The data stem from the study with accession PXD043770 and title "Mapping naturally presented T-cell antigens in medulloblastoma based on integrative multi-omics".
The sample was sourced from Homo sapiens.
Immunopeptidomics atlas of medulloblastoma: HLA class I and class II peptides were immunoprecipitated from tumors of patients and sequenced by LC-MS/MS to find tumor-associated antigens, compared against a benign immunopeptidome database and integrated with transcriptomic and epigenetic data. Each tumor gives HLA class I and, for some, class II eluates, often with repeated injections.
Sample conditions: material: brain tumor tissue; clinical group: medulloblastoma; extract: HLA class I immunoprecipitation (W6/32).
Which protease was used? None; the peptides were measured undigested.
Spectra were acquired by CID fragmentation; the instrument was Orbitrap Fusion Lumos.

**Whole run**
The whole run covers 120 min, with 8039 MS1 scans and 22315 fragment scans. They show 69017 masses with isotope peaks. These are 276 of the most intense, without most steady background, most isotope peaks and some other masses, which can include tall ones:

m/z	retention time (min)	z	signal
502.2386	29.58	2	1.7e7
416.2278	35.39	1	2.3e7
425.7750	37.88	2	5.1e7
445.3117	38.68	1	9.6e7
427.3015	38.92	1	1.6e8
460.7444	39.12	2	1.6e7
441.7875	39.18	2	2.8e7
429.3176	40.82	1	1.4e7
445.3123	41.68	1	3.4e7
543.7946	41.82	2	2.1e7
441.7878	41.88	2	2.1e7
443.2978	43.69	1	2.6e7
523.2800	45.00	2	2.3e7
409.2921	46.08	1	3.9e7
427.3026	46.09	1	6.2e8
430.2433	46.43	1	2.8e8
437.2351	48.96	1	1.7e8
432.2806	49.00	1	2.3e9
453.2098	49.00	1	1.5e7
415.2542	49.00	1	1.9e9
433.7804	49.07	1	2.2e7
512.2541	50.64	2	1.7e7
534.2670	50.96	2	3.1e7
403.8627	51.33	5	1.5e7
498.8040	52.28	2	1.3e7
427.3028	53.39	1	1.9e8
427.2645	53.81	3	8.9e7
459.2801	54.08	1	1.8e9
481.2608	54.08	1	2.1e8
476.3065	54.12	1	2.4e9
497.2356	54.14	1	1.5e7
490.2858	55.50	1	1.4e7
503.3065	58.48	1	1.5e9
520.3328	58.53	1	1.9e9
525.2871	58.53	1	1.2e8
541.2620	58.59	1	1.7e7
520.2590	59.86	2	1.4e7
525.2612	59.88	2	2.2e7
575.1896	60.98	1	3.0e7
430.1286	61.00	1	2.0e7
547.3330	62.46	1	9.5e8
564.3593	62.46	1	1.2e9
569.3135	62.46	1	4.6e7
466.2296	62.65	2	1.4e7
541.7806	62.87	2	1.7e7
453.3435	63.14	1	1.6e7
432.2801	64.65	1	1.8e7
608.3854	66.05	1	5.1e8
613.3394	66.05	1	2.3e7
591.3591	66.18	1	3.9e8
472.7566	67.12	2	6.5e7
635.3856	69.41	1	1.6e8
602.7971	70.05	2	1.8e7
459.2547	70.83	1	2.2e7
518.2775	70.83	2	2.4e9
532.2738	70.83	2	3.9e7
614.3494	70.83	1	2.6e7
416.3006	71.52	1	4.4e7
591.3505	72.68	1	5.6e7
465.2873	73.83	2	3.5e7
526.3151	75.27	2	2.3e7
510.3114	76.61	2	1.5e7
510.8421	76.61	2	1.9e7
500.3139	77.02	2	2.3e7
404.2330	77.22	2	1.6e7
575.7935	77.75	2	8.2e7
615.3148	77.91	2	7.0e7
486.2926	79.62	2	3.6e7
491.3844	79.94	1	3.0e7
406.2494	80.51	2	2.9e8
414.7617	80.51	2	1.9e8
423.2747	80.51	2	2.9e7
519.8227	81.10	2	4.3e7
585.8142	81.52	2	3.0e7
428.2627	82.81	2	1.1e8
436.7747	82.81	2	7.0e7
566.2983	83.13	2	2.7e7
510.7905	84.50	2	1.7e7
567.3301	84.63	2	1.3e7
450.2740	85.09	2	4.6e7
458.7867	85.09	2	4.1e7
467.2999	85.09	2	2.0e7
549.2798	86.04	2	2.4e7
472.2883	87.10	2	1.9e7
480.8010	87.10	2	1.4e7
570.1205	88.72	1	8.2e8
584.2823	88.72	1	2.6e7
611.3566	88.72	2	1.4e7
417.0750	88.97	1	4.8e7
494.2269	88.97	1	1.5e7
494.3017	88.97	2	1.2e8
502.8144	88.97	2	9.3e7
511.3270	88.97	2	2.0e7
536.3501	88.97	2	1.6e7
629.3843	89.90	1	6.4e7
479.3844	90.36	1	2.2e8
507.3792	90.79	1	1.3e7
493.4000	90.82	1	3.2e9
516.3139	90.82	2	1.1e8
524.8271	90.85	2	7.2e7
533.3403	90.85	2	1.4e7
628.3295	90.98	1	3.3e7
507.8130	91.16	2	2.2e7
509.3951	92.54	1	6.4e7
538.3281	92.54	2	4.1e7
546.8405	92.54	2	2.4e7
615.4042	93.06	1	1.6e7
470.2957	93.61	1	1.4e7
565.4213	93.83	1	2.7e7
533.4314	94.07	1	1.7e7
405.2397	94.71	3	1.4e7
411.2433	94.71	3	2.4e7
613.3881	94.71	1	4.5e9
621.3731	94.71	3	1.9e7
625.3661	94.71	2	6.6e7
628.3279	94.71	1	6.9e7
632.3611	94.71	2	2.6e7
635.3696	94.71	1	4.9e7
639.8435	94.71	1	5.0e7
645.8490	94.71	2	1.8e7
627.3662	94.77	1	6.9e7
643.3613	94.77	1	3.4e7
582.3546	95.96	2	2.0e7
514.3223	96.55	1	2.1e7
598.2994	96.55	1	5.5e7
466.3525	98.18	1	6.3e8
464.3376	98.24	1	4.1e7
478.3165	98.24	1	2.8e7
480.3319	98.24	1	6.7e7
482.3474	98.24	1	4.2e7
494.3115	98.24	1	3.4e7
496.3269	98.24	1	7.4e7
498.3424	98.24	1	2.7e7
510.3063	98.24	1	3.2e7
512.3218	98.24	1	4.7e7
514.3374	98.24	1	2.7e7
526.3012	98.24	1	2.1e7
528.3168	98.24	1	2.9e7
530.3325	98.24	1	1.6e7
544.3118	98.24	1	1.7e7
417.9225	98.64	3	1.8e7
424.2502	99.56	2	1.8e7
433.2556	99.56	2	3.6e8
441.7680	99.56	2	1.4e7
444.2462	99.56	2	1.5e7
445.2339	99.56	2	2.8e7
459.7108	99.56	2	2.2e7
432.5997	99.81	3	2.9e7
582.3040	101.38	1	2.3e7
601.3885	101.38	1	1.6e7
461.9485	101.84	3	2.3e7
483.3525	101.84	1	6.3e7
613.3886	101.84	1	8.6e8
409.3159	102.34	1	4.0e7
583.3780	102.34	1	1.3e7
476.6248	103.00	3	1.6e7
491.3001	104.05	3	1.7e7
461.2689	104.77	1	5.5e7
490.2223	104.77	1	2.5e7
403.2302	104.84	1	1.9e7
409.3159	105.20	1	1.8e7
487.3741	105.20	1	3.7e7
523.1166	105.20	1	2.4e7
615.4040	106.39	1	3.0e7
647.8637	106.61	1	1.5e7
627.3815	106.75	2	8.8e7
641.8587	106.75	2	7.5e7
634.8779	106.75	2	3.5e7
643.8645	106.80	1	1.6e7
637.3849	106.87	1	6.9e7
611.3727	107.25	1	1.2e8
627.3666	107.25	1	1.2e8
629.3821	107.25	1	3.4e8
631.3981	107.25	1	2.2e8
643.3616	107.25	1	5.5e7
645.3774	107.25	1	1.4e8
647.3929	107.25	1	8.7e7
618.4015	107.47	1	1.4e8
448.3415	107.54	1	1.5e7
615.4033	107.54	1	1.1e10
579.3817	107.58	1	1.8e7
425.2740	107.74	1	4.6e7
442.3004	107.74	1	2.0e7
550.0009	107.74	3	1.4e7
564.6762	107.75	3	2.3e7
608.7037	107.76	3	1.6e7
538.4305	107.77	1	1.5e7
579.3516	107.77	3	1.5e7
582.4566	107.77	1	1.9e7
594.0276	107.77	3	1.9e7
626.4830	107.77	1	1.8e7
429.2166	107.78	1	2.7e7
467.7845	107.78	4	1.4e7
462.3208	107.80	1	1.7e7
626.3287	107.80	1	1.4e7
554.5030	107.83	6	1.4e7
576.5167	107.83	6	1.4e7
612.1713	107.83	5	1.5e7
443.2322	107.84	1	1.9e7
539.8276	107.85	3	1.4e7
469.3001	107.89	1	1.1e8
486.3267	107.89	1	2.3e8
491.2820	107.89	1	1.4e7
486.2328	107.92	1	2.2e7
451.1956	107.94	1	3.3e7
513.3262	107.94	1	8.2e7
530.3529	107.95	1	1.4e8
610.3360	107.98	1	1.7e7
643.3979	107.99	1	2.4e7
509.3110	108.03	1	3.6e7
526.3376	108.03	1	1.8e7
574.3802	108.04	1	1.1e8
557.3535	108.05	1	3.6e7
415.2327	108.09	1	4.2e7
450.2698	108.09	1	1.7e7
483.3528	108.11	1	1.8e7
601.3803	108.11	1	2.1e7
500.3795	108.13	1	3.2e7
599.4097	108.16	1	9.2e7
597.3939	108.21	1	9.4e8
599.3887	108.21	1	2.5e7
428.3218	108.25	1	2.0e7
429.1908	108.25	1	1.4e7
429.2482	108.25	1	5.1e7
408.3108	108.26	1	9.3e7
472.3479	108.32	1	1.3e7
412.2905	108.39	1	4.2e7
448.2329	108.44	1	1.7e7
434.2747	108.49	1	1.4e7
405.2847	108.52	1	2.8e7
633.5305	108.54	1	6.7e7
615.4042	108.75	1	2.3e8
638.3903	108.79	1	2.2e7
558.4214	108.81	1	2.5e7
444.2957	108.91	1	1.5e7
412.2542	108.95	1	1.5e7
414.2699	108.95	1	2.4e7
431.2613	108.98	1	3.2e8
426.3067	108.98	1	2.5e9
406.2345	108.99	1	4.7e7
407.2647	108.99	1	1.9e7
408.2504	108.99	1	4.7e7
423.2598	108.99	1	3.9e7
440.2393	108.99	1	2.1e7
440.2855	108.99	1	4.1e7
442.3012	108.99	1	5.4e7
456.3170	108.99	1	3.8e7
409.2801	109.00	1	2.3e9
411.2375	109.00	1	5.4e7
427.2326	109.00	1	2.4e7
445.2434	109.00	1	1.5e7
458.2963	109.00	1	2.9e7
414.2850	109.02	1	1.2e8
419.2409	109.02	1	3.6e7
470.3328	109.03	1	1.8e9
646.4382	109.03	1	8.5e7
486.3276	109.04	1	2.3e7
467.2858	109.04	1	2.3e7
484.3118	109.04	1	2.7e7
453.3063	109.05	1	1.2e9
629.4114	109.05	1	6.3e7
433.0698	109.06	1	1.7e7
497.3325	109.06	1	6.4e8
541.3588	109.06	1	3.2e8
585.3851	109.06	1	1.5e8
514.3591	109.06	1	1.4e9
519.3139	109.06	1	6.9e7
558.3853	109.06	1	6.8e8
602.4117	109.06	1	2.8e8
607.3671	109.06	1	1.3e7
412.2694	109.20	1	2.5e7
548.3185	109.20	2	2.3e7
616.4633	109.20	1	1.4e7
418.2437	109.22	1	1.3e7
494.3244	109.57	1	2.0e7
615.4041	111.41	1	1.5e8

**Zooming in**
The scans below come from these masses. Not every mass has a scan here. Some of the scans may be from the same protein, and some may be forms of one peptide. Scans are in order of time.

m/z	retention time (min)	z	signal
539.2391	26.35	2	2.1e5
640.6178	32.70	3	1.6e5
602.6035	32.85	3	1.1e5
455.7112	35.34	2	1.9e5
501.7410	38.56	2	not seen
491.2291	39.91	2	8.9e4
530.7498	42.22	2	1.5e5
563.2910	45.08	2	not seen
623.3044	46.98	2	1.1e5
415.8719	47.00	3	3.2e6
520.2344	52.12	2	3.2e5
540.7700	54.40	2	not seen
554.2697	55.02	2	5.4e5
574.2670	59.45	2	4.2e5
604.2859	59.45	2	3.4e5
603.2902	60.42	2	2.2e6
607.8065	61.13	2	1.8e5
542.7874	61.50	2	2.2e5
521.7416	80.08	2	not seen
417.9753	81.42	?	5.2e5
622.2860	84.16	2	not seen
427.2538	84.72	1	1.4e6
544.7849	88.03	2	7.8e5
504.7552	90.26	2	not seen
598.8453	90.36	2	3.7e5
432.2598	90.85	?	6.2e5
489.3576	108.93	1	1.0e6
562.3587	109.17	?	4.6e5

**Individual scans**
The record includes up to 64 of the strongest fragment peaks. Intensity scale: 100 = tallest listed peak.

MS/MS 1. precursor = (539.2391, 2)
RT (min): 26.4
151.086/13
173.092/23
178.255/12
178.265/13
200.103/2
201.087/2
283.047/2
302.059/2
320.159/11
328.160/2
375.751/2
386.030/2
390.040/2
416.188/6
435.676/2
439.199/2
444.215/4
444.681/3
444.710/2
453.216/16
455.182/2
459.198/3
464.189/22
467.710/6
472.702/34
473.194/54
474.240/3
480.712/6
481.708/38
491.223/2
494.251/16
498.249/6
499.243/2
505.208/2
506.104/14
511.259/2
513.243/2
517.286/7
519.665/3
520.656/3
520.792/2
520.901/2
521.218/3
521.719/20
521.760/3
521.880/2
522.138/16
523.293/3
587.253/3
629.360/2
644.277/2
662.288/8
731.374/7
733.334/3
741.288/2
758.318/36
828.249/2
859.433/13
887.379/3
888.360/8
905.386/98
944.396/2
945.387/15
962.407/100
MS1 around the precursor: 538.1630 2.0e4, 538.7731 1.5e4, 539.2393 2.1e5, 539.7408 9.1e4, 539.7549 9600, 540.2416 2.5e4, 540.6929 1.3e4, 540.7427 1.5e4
Fragment annotation:
* 173.092 = y2+
* 320.159 = y3+
* 416.188 = b4+
* 444.681 = b10-NH3++
* 453.216 = y10++
* 472.702 = b11-H2O++
* 473.194 = b11-NH3++
* 481.708 = b11++
* 491.223 = y5+
* 587.253 = b7+
* 644.277 = b8+
* 662.288 = y8+
* 741.288 = b9-NH3+
* 758.318 = b9+
* 887.379 = b10-H2O+
* 888.360 = b10-NH3+
* 905.386 = b10+
* 944.396 = b11-H2O+
* 945.387 = b11-NH3+
* 962.407 = b11+
Peptide call: GDSRGGGGNFGP
Confidence: very strong, 99%
Source protein: Heterogeneous nuclear ribonucleoproteins A2/B1 (HNRNPA2B1, P22626)

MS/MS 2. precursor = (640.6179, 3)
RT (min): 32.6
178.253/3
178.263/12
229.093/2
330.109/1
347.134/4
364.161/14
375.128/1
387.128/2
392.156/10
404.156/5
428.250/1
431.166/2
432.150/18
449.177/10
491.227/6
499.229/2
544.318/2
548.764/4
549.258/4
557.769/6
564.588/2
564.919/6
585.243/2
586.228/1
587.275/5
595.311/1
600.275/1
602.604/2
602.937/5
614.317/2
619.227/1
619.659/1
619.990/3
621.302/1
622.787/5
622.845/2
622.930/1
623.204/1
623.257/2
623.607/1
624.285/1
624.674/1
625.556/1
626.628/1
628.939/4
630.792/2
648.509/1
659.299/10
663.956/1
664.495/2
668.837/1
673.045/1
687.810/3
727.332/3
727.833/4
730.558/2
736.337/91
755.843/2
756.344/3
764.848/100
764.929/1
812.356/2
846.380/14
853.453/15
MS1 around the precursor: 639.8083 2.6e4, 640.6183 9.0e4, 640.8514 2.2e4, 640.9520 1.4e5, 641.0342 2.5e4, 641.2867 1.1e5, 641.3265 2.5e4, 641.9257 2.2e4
Fragment annotation:
* 229.093 = b3+
* 364.161 = a4+
* 375.128 = b4-NH3+
* 392.156 = b4+
* 431.166 = b5-H2O+
* 432.150 = b5-NH3+
* 449.177 = b5+
* 564.588 = y18+++
* 585.243 = b7-H2O+
* 586.228 = b7-NH3+
* 587.275 = y12++
* 602.604 = y19+++
* 630.792 = y13++
* 659.299 = y14++
* 687.810 = y15++
* 727.332 = y16-H2O++
* 727.833 = y16-H2O++ iso1
* 736.337 = y16++
* 755.843 = y17-H2O++
* 756.344 = y17-H2O++ iso1
* 764.848 = y17++
* 846.380 = y18++
Peptide call: GGNYGPGGSGGSGGYGGRSRY
Confidence: strong, 90%
Source protein: Heterogeneous nuclear ribonucleoproteins A2/B1 (HNRNPA2B1, P22626)

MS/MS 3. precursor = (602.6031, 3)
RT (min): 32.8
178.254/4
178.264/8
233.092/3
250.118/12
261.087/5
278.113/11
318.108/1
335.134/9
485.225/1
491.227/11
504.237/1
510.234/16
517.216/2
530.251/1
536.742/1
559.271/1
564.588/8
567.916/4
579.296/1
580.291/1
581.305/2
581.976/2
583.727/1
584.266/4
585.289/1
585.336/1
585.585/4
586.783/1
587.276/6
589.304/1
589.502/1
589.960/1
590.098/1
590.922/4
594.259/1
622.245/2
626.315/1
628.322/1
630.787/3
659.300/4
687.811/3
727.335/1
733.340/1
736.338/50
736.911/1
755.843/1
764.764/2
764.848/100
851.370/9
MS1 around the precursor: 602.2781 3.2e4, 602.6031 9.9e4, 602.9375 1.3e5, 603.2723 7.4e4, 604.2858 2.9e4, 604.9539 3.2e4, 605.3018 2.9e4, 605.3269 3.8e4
Compared with scan 2, the neutral mass is about 114.04 Da lighter. Recurring here: that scan's y12++, y13++, y14++, y15++, y16++, y17++ and y18+++. Shifted by that mass: scan 2's b4+ to 278.113 (b2+ here), b5+ to 335.134 (b3+ here).
Fragment annotation:
* 250.118 = a2+
* 261.087 = b2-NH3+
* 278.113 = b2+
* 318.108 = b3-NH3+
* 335.134 = b3+
* 491.227 = y16+++
* 510.234 = y17+++
* 530.251 = y10++
* 564.588 = y18+++
* 587.276 = y12++
* 630.787 = y13++
* 659.300 = y14++
* 687.811 = y15++
* 727.335 = y16-H2O++
* 736.338 = y16++
* 755.843 = y17-H2O++
* 764.848 = y17++
Peptide call: NYGPGGSGGSGGYGGRSRY
Confidence: strong, 90%
Source protein: Heterogeneous nuclear ribonucleoproteins A2/B1 (HNRNPA2B1, P22626)

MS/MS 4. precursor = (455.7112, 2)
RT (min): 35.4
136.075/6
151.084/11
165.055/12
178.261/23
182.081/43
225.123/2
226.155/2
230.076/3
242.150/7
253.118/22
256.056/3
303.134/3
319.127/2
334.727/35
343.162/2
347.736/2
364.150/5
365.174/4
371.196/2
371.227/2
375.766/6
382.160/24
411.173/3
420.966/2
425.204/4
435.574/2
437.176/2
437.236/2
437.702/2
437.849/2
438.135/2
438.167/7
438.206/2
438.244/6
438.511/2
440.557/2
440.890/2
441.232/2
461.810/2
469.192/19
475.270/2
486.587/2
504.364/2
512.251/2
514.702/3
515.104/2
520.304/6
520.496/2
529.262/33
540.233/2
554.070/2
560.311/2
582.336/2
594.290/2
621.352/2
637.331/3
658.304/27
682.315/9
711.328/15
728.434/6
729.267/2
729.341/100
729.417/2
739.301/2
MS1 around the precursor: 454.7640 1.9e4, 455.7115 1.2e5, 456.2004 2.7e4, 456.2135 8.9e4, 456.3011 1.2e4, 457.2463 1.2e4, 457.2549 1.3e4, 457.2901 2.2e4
Fragment annotation:
* 136.075 = Y immonium
* 182.081 = y1+
* 225.123 = b2-NH3+
* 242.150 = b2+
* 253.118 = y2+
* 364.150 = y3-H2O+
* 371.196 = b3+
* 382.160 = y3+
* 425.204 = b4-NH3+
* 469.192 = y4+
* 529.262 = b5+
* 540.233 = y5+
* 658.304 = b6+
* 711.328 = b7-H2O+
* 729.341 = b7+
Peptide call: LQEASEAY
Confidence: very strong, 99%
Source protein: Histone H3.2 (H3C15, Q71DI3) (or a close relative)

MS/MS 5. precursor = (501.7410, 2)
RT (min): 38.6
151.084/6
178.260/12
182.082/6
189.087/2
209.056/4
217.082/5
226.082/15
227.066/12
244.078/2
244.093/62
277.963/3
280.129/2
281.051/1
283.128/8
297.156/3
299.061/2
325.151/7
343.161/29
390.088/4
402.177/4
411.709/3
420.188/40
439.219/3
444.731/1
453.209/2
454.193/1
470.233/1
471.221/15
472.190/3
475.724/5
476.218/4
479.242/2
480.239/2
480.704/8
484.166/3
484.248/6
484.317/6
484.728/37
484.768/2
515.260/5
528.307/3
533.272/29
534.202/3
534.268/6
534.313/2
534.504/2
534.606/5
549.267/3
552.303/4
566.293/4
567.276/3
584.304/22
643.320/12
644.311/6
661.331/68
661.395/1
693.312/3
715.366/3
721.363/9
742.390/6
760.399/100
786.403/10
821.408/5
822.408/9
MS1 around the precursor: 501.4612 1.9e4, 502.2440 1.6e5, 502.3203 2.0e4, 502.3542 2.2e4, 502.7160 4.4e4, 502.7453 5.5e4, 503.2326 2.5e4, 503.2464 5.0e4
Fragment annotation:
* 182.082 = y1+
* 189.087 = a2+
* 217.082 = b2+
* 439.219 = y3+
* 552.303 = y4+
* 693.312 = b6+
* 715.366 = y5+
* 786.403 = y6+
* 821.408 = b7+
Peptide call: SEAYIEKY
Confidence: strong, 90%
Source protein: Kinesin-like protein KIF13B (KIF13B, Q9NQT8)

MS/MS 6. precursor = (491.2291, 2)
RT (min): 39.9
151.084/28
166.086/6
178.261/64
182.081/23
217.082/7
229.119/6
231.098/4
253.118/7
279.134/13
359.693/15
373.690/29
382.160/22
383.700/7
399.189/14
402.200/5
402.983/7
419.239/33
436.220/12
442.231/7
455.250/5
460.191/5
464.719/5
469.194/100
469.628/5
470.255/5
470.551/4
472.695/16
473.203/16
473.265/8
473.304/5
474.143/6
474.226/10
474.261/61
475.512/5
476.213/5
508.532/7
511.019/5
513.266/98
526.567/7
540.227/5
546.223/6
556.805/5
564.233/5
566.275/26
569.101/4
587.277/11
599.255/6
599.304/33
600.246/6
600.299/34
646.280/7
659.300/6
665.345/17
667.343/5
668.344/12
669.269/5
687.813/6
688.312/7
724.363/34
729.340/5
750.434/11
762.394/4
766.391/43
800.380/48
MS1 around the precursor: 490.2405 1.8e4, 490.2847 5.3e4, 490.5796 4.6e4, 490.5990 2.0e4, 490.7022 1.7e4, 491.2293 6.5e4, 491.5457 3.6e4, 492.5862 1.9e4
Relative to scan 4, the neutral mass is about 71.04 Da heavier. Shared peaks include that scan's y1+, y2+, y3+, y4+ and y5+. Moved by the same mass: scan 4's b3+ to 442.231 (b4+ here), b5+ to 600.299 (b6+ here), b6+ to 729.340 (b7+ here), b7+ to 800.380 (b8+ here).
Fragment annotation:
* 182.081 = y1+
* 253.118 = y2+
* 382.160 = y3+
* 442.231 = b4+
* 469.194 = y4+
* 513.266 = b5+
* 540.227 = y5+
* 600.299 = b6+
* 669.269 = y6+
* 729.340 = b7+
* 800.380 = b8+
Peptide call: ALQEASEAY
Confidence: very strong, 99%
Source protein: Histone H3.2 (H3C15, Q71DI3) (or a close relative)

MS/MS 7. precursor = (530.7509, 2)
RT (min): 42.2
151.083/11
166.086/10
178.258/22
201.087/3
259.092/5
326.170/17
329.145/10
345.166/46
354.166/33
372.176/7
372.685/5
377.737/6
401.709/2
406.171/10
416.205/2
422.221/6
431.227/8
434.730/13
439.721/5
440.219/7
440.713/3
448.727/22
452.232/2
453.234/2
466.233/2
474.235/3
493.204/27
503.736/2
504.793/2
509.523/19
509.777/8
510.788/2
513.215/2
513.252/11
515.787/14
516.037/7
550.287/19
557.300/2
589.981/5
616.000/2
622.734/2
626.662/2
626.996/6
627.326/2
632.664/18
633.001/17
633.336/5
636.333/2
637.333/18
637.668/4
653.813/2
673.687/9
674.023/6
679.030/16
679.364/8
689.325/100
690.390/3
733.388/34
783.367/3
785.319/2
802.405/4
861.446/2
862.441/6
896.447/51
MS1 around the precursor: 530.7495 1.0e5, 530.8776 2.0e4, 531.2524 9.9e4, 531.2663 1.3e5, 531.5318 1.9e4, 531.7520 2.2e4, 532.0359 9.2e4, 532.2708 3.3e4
Fragment annotation:
* 259.092 = b2+
* 345.166 = y6++
* 354.166 = b3-H2O+
* 372.176 = b3+
* 401.709 = y7++
* 406.171 = y3+
* 466.233 = y8++
* 493.204 = y4+
* 550.287 = b5-H2O+
* 689.325 = y6+
* 802.405 = y7+
Peptide call: EEIPVSSHY
Confidence: very strong, 99%
Source protein: RecQ-like DNA helicase BLM (BLM, P54132)

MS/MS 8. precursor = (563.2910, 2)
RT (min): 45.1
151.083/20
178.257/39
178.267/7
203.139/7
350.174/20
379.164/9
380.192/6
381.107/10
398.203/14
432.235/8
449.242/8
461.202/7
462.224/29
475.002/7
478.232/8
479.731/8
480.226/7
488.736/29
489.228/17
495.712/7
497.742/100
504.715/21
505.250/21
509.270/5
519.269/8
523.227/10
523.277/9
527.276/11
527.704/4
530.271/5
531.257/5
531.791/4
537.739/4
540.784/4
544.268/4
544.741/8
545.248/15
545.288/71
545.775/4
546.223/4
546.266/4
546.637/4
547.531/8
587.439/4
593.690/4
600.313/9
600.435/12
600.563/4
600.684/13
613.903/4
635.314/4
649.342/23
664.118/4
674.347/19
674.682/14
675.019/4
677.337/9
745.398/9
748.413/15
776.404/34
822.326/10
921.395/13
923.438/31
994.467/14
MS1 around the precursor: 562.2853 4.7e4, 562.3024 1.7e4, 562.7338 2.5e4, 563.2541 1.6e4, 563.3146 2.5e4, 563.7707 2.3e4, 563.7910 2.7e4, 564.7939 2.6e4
Fragment annotation:
* 203.139 = y2+
* 350.174 = y3+
* 380.192 = b7-NH3++
* 432.235 = b3+
* 449.242 = y4+
* 462.224 = b8++
* 488.736 = b9-H2O++
* 489.228 = b9-NH3++
* 497.742 = b9++
* 519.269 = b4+
* 649.342 = a6+
* 677.337 = b6+
* 748.413 = a7+
* 776.404 = b7+
* 923.438 = b8+
* 994.467 = b9+
Peptide call: RFQSSAVM[Oxidation]AL
Confidence: very strong, 99%
Source protein: Histone H3.2 (H3C15, Q71DI3) (or a close relative)

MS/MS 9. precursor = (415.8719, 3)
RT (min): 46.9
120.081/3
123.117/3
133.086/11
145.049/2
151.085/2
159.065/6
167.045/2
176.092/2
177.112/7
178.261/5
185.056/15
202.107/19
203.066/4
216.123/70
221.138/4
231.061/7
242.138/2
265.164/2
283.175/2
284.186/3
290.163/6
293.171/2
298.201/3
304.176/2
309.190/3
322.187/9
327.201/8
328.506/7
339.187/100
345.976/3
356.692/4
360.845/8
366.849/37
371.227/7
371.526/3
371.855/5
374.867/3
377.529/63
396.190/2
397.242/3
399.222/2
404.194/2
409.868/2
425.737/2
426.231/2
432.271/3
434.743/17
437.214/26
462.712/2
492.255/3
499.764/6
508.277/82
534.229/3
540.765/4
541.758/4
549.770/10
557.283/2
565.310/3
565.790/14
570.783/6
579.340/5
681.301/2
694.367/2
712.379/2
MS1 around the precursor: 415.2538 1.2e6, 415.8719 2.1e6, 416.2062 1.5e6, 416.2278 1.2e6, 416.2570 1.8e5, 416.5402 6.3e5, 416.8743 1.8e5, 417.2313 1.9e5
Fragment annotation:
* 120.081 = F immonium
* 203.066 = a2+
* 231.061 = b2+
* 290.163 = y6+++
* 304.176 = y2-H2O+
* 322.187 = y2+
* 339.187 = y7+++
* 356.692 = y5++
* 377.529 = y8+++
* 409.868 = precursor-H2O+++
* 425.737 = y6-H2O++
* 426.231 = y6-NH3++
* 432.271 = int. RFK
* 434.743 = y6++
* 437.214 = y3+
* 462.712 = b7++
* 499.764 = y7-NH3++
* 508.277 = y7++
* 534.229 = b4+
* 540.765 = b8++
* 557.283 = y8-NH3++
* 565.310 = y4+
* 565.790 = y8++
* 579.340 = int. FRFK
* 681.301 = b5+
* 694.367 = y5-H2O+
* 712.379 = y5+
Peptide call: DDFRFKDRF
Confidence: very strong, 99%
Source protein: Serine/threonine-protein kinase RIO3 (RIOK3, O14730)

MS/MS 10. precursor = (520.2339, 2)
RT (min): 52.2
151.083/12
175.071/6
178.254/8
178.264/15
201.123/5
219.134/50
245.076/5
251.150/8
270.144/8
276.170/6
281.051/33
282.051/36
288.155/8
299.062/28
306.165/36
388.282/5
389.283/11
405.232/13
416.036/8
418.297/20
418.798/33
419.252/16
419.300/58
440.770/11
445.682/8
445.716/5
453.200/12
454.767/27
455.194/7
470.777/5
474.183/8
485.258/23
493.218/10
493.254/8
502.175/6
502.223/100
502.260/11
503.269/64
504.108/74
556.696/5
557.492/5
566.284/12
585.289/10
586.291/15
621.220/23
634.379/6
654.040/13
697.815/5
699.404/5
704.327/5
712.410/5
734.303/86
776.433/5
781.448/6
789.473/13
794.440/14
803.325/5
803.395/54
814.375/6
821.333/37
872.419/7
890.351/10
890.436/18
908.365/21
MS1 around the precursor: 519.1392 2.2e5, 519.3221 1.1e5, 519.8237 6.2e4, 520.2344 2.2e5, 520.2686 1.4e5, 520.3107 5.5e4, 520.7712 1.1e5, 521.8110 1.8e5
Fragment annotation:
* 201.123 = y2-H2O+
* 219.134 = y2+
* 245.076 = b2+
* 288.155 = y3-H2O+
* 306.165 = y3+
* 419.252 = y4+
* 474.183 = b4+
* 566.284 = y5+
* 621.220 = b5+
* 734.303 = b6+
* 803.325 = b7-H2O+
* 821.333 = b7+
* 890.351 = b8-H2O+
* 908.365 = b8+
Peptide call: DETQM[Oxidation]ISSL
Confidence: very strong, 99%
Source protein: Epidermal growth factor receptor substrate 15-like 1 (EPS15L1, Q9UBC2)

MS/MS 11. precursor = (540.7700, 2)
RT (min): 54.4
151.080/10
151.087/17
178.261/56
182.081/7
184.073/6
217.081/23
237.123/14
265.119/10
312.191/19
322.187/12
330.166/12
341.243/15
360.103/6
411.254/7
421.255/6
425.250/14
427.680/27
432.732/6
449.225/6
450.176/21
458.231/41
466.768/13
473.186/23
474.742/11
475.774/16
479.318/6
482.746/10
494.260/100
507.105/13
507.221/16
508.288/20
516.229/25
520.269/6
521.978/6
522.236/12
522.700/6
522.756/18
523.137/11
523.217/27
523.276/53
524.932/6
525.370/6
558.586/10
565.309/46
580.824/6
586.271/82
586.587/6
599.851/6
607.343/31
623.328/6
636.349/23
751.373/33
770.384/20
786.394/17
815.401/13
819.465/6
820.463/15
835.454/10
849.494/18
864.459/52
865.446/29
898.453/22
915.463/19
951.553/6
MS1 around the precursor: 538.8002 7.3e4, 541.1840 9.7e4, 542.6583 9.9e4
Fragment annotation:
* 217.081 = b2+
* 322.187 = y2+
* 330.166 = b3+
* 421.255 = y3+
* 432.732 = y8++
* 449.225 = b9-H2O++
* 458.231 = b9++
* 508.288 = y4+
* 516.229 = b5+
* 565.309 = y5+
* 636.349 = y6+
* 751.373 = y7+
* 864.459 = y8+
Peptide call: SELDAGSVRF
Confidence: very strong, 99%
Source protein: Adenomatous polyposis coli protein 2 (APC2, O95996)

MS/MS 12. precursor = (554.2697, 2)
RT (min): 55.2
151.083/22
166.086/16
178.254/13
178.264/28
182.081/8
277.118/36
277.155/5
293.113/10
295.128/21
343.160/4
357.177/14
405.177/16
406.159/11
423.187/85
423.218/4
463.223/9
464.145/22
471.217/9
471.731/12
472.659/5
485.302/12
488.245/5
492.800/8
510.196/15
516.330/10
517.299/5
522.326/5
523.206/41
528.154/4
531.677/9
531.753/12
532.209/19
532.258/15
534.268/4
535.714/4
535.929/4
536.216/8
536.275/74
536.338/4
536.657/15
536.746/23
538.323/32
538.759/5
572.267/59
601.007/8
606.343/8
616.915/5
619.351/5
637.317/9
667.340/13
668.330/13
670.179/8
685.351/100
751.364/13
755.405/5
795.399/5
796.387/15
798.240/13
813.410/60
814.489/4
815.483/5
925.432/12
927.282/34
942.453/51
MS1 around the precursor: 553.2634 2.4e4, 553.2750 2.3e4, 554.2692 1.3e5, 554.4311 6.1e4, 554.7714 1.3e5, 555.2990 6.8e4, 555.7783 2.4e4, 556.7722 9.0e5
Fragment annotation:
* 166.086 = y1+
* 277.118 = y2-H2O+
* 295.128 = y2+
* 357.177 = b3+
* 405.177 = y3-H2O+
* 406.159 = y3-NH3+
* 423.187 = y3+
* 471.217 = b4+
* 536.275 = y4+
* 572.267 = b5+
* 637.317 = y5+
* 667.340 = b6-H2O+
* 668.330 = b6-NH3+
* 685.351 = b6+
* 751.364 = y6+
* 795.399 = b7-H2O+
* 796.387 = b7-NH3+
* 813.410 = b7+
* 925.432 = b8-NH3+
* 942.453 = b8+
Peptide call: VEQNTLQEF
Confidence: very strong, 99%
Source protein: SH3 domain-binding glutamic acid-rich-like protein 3 (SH3BGRL3, Q9H299)

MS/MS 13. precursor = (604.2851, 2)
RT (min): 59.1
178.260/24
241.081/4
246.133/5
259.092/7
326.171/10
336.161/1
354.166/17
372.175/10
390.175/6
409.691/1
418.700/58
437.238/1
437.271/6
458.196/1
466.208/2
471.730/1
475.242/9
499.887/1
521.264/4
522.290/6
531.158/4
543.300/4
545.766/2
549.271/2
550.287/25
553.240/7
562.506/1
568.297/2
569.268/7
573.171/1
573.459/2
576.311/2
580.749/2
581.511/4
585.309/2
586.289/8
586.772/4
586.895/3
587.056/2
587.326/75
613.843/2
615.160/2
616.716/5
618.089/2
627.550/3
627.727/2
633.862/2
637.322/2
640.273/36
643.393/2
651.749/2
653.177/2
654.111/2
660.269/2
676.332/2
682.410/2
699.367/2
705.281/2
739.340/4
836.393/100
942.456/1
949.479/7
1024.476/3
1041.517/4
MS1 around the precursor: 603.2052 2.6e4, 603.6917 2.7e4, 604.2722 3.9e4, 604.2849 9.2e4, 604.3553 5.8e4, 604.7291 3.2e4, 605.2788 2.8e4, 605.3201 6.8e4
Compared with scan 7, the neutral mass is about 147.07 Da heavier. Shared peaks include scan 7's b2+ and b3+. Moved by the same mass, divided by the ion's charge: scan 7's y3+ to 553.240 (y4+ here), y4+ to 640.273 (y5+ here), y6+ to 836.393 (y7+ here), y6++ to 418.700 (y7++ here), y7+ to 949.479 (y8+ here).
Fragment annotation:
* 241.081 = b2-H2O+
* 259.092 = b2+
* 354.166 = b3-H2O+
* 372.175 = b3+
* 409.691 = y7-H2O++
* 418.700 = y7++
* 466.208 = y3+
* 475.242 = y8++
* 550.287 = b5-H2O+
* 553.240 = y4+
* 568.297 = b5+
* 637.322 = b6-H2O+
* 640.273 = y5+
* 739.340 = y6+
* 836.393 = y7+
* 949.479 = y8+
* 1024.476 = b9-H2O+
Peptide call: EEIPVSSHYF
Confidence: very strong, 99%
Source protein: RecQ-like DNA helicase BLM (BLM, P54132)

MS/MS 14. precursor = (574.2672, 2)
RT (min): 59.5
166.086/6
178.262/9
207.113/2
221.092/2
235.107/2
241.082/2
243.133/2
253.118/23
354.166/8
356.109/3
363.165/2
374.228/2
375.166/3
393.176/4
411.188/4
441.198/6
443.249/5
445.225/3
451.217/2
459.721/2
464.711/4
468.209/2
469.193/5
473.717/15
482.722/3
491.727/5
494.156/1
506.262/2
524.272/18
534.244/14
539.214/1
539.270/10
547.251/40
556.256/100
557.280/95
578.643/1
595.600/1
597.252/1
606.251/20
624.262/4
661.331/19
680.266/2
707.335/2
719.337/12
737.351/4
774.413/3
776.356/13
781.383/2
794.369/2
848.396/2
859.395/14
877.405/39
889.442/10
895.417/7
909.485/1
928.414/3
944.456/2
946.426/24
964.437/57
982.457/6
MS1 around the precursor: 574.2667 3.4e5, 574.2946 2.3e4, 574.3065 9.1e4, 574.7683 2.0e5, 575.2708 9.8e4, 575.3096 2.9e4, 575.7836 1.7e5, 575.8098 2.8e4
Fragment annotation:
* 166.086 = y1+
* 235.107 = y2-H2O+
* 241.082 = b2-H2O+
* 253.118 = y2+
* 354.166 = y3+
* 356.109 = b3-H2O+
* 393.176 = y4-H2O+
* 411.188 = y4+
* 445.225 = y8++
* 469.193 = b4-H2O+
* 482.722 = b9-H2O++
* 491.727 = b9++
* 506.262 = y5-H2O+
* 524.272 = y5+
* 606.251 = b5-H2O+
* 624.262 = b5+
* 661.331 = y6+
* 719.337 = b6-H2O+
* 737.351 = b6+
* 774.413 = y7+
* 776.356 = b7-H2O+
* 794.369 = b7+
* 877.405 = b8-H2O+
* 889.442 = y8+
* 895.417 = b8+
* 964.437 = b9-H2O+
Peptide call: EEDLHLGTSF
Confidence: very strong, 99%
Source protein: Splicing factor C9orf78 (C9orf78, Q9NZ63)

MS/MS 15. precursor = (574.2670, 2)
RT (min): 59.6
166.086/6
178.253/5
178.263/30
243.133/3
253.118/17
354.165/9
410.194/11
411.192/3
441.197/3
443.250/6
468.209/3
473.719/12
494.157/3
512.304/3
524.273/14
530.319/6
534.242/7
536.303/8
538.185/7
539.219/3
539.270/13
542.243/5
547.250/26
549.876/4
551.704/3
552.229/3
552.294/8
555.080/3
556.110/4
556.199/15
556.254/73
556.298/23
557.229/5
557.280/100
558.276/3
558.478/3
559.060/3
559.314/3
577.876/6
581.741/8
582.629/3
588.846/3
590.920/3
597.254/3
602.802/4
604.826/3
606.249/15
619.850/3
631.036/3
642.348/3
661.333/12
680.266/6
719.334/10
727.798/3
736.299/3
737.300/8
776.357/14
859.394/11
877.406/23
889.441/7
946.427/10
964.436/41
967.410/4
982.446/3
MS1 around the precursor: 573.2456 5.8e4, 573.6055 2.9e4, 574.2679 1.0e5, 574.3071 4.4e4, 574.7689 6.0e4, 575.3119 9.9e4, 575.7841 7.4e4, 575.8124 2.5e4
The same precursor as scan 14 and at about the same time. Shared peaks include scan 14's y1+, y2+, y3+, y4+, y5+, y6+ and y8+.
Fragment annotation:
* 166.086 = y1+
* 253.118 = y2+
* 354.165 = y3+
* 411.192 = y4+
* 524.273 = y5+
* 606.249 = b5-H2O+
* 661.333 = y6+
* 719.334 = b6-H2O+
* 776.357 = b7-H2O+
* 877.406 = b8-H2O+
* 889.441 = y8+
* 964.436 = b9-H2O+
* 982.446 = b9+
Peptide call: EEDLHLGTSF
Confidence: very strong, 99%
Source protein: Splicing factor C9orf78 (C9orf78, Q9NZ63)

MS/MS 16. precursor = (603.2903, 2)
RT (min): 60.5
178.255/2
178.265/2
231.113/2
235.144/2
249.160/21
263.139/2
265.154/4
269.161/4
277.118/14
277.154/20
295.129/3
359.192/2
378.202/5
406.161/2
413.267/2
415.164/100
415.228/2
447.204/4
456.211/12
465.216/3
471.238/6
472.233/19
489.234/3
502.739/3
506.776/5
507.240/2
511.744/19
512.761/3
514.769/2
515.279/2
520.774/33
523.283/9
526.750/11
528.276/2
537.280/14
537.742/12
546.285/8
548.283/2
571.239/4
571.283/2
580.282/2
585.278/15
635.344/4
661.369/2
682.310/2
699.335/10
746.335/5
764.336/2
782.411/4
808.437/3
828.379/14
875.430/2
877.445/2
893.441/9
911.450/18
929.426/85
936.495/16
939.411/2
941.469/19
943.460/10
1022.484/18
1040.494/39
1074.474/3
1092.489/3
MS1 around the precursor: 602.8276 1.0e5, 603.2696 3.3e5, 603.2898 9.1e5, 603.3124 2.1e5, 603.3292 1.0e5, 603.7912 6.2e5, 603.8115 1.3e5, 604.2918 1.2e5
Fragment annotation:
* 249.160 = a2+
* 277.118 = y2-H2O+
* 277.154 = b2+
* 295.129 = y2+
* 359.192 = int. TEK
* 378.202 = b3+
* 406.161 = y3-H2O+
* 456.211 = y7-H2O++
* 465.216 = y7++
* 489.234 = b4-H2O+
* 507.240 = b4+
* 511.744 = b8-H2O++
* 537.742 = y8-H2O++
* 571.239 = y4+
* 635.344 = b5+
* 682.310 = y5-NH3+
* 699.335 = y5+
* 782.411 = b6+
* 828.379 = y6+
* 893.441 = b7-H2O+
* 911.450 = b7+
* 929.426 = y7+
* 1022.484 = b8-H2O+
* 1040.494 = b8+
* 1074.474 = y8-H2O+
* 1092.489 = y8+
Peptide call: LYTEKFEEF
Confidence: very strong, 99%
Source protein: Alpha-taxilin (TXLNA, P40222)

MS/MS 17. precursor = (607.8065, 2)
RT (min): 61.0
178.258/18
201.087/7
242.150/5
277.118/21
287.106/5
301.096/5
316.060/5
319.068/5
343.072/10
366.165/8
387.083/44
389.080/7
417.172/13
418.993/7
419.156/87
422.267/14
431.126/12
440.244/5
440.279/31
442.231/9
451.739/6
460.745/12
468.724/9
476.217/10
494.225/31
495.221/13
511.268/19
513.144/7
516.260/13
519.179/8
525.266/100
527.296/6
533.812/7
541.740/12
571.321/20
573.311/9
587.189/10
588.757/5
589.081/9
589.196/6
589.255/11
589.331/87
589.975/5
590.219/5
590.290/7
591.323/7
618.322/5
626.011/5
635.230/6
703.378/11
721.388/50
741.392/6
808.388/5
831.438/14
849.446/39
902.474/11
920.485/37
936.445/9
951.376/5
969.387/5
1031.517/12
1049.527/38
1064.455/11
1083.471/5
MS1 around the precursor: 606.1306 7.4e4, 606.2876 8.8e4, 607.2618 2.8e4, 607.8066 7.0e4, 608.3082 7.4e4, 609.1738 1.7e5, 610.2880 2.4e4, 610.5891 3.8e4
Fragment annotation:
* 201.087 = int. AE
* 242.150 = int. IQ
* 277.118 = y2-H2O+
* 366.165 = y3+
* 442.231 = int. IQAE
* 451.739 = b8-H2O++
* 460.745 = b8++
* 476.217 = y4-H2O+
* 494.225 = y4+
* 495.221 = b4+
* 516.260 = b9-H2O++
* 525.266 = b9++
* 590.290 = b5-H2O+
* 703.378 = b6-H2O+
* 721.388 = b6+
* 831.438 = b7-H2O+
* 849.446 = b7+
* 902.474 = b8-H2O+
* 920.485 = b8+
* 1031.517 = b9-H2O+
* 1049.527 = b9+
Peptide call: EEHVIIQAEF
Confidence: very strong, 99%
Source protein: HLA class II histocompatibility antigen, DR alpha chain (HLA-DRA, P01903)

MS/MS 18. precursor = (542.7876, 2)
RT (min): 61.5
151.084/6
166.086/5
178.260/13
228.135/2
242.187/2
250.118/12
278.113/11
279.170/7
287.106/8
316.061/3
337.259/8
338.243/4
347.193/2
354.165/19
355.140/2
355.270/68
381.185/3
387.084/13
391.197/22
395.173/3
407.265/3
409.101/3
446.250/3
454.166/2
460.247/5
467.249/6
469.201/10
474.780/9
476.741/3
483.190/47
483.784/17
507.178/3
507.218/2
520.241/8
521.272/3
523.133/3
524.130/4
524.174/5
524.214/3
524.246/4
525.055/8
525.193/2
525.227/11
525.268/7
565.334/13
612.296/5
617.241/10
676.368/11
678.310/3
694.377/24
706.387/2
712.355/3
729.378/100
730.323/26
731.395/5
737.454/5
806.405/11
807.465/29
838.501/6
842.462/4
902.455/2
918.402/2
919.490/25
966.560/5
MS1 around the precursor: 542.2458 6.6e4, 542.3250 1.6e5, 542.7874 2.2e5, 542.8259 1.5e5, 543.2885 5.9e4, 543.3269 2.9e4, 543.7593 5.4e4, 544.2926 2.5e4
Fragment annotation:
* 166.086 = y1+
* 250.118 = a2+
* 278.113 = b2+
* 279.170 = y2+
* 391.197 = b3+
* 407.265 = y3+
* 460.247 = b8++
* 520.241 = b4+
* 565.334 = y5+
* 676.368 = y6-H2O+
* 678.310 = b6+
* 694.377 = y6+
* 806.405 = b7+
* 807.465 = y7+
* 902.455 = b8-NH3+
* 919.490 = b8+
Peptide call: NYIEGTKLF
Confidence: very strong, 99%
Source protein: Beta-Ala-His dipeptidase (CNDP1, Q96KN2)
Further peaks fit a co-eluting peptide: KLLPGDLTQV (2+, m/z 542.32): b2+ 242.187, y3+ 347.193, b3+ 355.270, y7+ 729.378, b7+ 737.454, b8+ 838.501, y8+ 842.462, b9+ 966.560

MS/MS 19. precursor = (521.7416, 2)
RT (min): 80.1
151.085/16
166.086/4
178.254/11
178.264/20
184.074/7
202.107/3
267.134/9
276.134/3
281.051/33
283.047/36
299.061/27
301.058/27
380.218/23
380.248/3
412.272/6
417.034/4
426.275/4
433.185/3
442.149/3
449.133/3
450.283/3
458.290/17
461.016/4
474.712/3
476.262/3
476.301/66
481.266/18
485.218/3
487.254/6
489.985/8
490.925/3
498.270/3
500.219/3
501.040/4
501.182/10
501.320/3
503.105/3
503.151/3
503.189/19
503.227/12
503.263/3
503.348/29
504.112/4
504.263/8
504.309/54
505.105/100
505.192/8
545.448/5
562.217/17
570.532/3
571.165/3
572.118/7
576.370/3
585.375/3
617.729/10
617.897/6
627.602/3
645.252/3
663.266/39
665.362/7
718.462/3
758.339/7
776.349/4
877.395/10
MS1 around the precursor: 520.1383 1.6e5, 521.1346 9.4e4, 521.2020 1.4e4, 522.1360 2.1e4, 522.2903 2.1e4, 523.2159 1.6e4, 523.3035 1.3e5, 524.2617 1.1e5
Fragment annotation:
* 166.086 = y1+
* 267.134 = y2+
* 380.218 = y3+
* 449.133 = b4+
* 481.266 = y4+
* 562.217 = b5+
* 645.252 = b6-H2O+
* 663.266 = b6+
* 758.339 = b7-H2O+
* 776.349 = b7+
* 877.395 = b8+
Peptide call: DDAM[Oxidation]LTITF
Confidence: very strong, 99%
Source protein: LIM domain-binding protein 1 (LDB1, Q86U70)

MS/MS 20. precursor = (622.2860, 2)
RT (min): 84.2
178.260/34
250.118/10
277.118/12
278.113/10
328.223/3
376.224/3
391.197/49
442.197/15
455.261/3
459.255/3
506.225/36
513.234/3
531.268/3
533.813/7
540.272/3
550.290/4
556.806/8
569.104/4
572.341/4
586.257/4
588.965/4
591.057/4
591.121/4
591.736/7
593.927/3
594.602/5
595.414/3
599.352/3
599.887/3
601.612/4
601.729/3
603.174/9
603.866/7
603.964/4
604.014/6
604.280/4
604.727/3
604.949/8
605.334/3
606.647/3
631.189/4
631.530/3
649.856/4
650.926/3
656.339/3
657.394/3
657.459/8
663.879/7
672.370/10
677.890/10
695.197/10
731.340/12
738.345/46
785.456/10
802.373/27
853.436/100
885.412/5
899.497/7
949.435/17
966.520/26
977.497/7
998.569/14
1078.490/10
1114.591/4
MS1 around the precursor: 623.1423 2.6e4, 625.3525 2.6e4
Fragment annotation:
* 277.118 = y2-H2O+
* 442.197 = y3+
* 506.225 = b4+
* 513.234 = y4+
* 731.340 = b6+
* 738.345 = y6+
* 802.373 = b7+
* 885.412 = y7+
* 949.435 = b8+
* 1078.490 = b9+
Peptide call: TEQFPQAFEF
Confidence: very strong, 99%
Source protein: Phosphatidylinositol-3,5-bisphosphate 3-phosphatase MTMR6 (MTMR6, Q9Y217)

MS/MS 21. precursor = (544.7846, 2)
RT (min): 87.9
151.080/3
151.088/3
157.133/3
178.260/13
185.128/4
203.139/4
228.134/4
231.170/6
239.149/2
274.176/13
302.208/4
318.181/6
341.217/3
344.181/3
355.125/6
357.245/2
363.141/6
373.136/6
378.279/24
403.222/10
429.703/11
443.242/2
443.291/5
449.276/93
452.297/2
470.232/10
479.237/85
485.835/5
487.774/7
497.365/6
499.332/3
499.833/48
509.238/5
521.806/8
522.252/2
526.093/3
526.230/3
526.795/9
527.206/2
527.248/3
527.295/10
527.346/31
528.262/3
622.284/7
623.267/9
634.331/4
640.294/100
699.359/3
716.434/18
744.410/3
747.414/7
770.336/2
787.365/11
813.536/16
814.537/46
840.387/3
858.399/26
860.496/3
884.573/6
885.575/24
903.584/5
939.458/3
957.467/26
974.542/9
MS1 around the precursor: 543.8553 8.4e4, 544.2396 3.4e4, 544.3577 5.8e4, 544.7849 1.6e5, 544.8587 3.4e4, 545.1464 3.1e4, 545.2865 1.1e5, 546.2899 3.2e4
Fragment annotation:
* 231.170 = y2+
* 302.208 = y3+
* 318.181 = int. GIF
* 355.125 = b3-H2O+
* 373.136 = b3+
* 449.276 = y4+
* 527.206 = b5+
* 622.284 = b6-H2O+
* 623.267 = b6-NH3+
* 640.294 = b6+
* 716.434 = y7+
* 770.336 = b7-NH3+
* 787.365 = b7+
* 840.387 = b8-H2O+
* 858.399 = b8+
* 939.458 = b9-H2O+
* 957.467 = b9+
Peptide call: EENPGIFAVL
Confidence: very strong, 99%
Source protein: Serine palmitoyltransferase 1 (SPTLC1, O15269)

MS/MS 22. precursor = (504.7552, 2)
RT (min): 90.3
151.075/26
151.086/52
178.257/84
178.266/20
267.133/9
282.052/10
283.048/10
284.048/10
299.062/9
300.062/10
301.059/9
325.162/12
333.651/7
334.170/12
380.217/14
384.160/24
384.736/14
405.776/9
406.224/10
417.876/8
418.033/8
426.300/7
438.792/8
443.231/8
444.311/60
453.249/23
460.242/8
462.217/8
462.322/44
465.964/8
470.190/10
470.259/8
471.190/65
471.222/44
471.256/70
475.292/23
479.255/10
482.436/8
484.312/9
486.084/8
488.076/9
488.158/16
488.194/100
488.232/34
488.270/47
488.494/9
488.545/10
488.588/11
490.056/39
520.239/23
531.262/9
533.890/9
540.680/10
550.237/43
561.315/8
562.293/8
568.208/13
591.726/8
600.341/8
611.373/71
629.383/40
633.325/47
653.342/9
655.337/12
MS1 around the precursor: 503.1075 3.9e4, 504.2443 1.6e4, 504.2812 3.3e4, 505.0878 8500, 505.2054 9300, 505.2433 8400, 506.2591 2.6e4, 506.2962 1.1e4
Fragment annotation: none made
Peptide call: no peptide assigned

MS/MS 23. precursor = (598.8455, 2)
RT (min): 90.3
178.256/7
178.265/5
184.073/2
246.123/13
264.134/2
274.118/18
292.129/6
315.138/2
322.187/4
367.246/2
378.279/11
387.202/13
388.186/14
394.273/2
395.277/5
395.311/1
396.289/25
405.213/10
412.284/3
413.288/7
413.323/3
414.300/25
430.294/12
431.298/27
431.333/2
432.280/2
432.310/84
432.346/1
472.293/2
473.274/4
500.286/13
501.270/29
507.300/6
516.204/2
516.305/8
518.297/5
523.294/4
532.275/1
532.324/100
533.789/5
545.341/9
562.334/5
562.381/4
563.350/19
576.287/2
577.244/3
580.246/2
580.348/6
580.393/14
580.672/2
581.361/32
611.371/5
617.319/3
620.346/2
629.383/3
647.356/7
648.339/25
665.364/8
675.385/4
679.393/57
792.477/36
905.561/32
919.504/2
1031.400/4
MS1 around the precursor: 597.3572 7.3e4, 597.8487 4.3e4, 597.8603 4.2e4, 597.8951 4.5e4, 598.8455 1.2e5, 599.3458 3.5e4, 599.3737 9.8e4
Fragment annotation:
* 264.134 = a2+
* 274.118 = b2-H2O+
* 292.129 = b2+
* 322.187 = y2+
* 367.246 = int. PLR
* 387.202 = b3-H2O+
* 388.186 = b3-NH3+
* 405.213 = b3+
* 500.286 = b4-H2O+
* 501.270 = b4-NH3+
* 507.300 = b8-H2O++
* 516.305 = b8++
* 518.297 = b4+
* 532.324 = y4+
* 647.356 = b5-H2O+
* 648.339 = b5-NH3+
* 665.364 = b5+
* 679.393 = y5+
* 792.477 = y6+
* 905.561 = y7+
Peptide call: QYILFPLRF
Confidence: very strong, 99%
Source protein: TELO2-interacting protein 1 homolog (TTI1, O43156)

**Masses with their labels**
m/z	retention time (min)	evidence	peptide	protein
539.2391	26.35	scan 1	GDSRGGGGNFGP	HNRNPA2B1
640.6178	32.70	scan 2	GGNYGPGGSGGSGGYGGRSRY	HNRNPA2B1
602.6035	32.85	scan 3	NYGPGGSGGSGGYGGRSRY	HNRNPA2B1
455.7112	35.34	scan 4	LQEASEAY	H3C15 (or a close relative)
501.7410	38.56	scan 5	SEAYIEKY	KIF13B
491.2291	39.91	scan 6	ALQEASEAY	H3C15 (or a close relative)
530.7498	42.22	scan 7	EEIPVSSHY	BLM
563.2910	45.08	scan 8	RFQSSAVM[Oxidation]AL	H3C15 (or a close relative)
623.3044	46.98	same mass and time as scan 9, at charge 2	DDFRFKDRF	RIOK3
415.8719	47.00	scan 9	DDFRFKDRF	RIOK3
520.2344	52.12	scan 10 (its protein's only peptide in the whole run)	DETQM[Oxidation]ISSL	EPS15L1 (rests on one peptide)
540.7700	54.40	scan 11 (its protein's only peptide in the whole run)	SELDAGSVRF	APC2 (rests on one peptide)
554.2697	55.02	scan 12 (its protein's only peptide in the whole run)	VEQNTLQEF	SH3BGRL3 (rests on one peptide)
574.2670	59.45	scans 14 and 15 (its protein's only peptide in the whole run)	EEDLHLGTSF	C9orf78 (rests on one peptide)
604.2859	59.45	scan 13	EEIPVSSHYF	BLM
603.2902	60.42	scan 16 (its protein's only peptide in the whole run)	LYTEKFEEF	TXLNA (rests on one peptide)
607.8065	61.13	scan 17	EEHVIIQAEF	HLA-DRA
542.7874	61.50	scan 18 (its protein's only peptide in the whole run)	NYIEGTKLF	CNDP1 (rests on one peptide)
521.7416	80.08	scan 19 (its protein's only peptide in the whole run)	DDAM[Oxidation]LTITF	LDB1 (rests on one peptide)
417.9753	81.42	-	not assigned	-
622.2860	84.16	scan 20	TEQFPQAFEF	MTMR6
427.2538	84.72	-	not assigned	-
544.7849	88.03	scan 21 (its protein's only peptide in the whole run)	EENPGIFAVL	SPTLC1 (rests on one peptide)
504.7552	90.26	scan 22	not assigned	-
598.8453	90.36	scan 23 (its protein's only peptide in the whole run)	QYILFPLRF	TTI1 (rests on one peptide)
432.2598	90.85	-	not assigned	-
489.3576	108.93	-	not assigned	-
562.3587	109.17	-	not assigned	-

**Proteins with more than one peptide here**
- Scans 1, 2 and 3: 3 peptides of Heterogeneous nuclear ribonucleoproteins A2/B1 (HNRNPA2B1, P22626). These scans cover residues 210-221 and 333-353 of its 353 residues.
- Scans 4, 6 and 8: 3 peptides of Histone H3.2 (H3C15, Q71DI3). These scans cover residues 84-100 of its 136 residues. Each could also come from a close relative.
- Scans 7 and 13: 2 peptides of RecQ-like DNA helicase BLM (BLM, P54132). These scans cover residues 1317-1326 of its 1417 residues.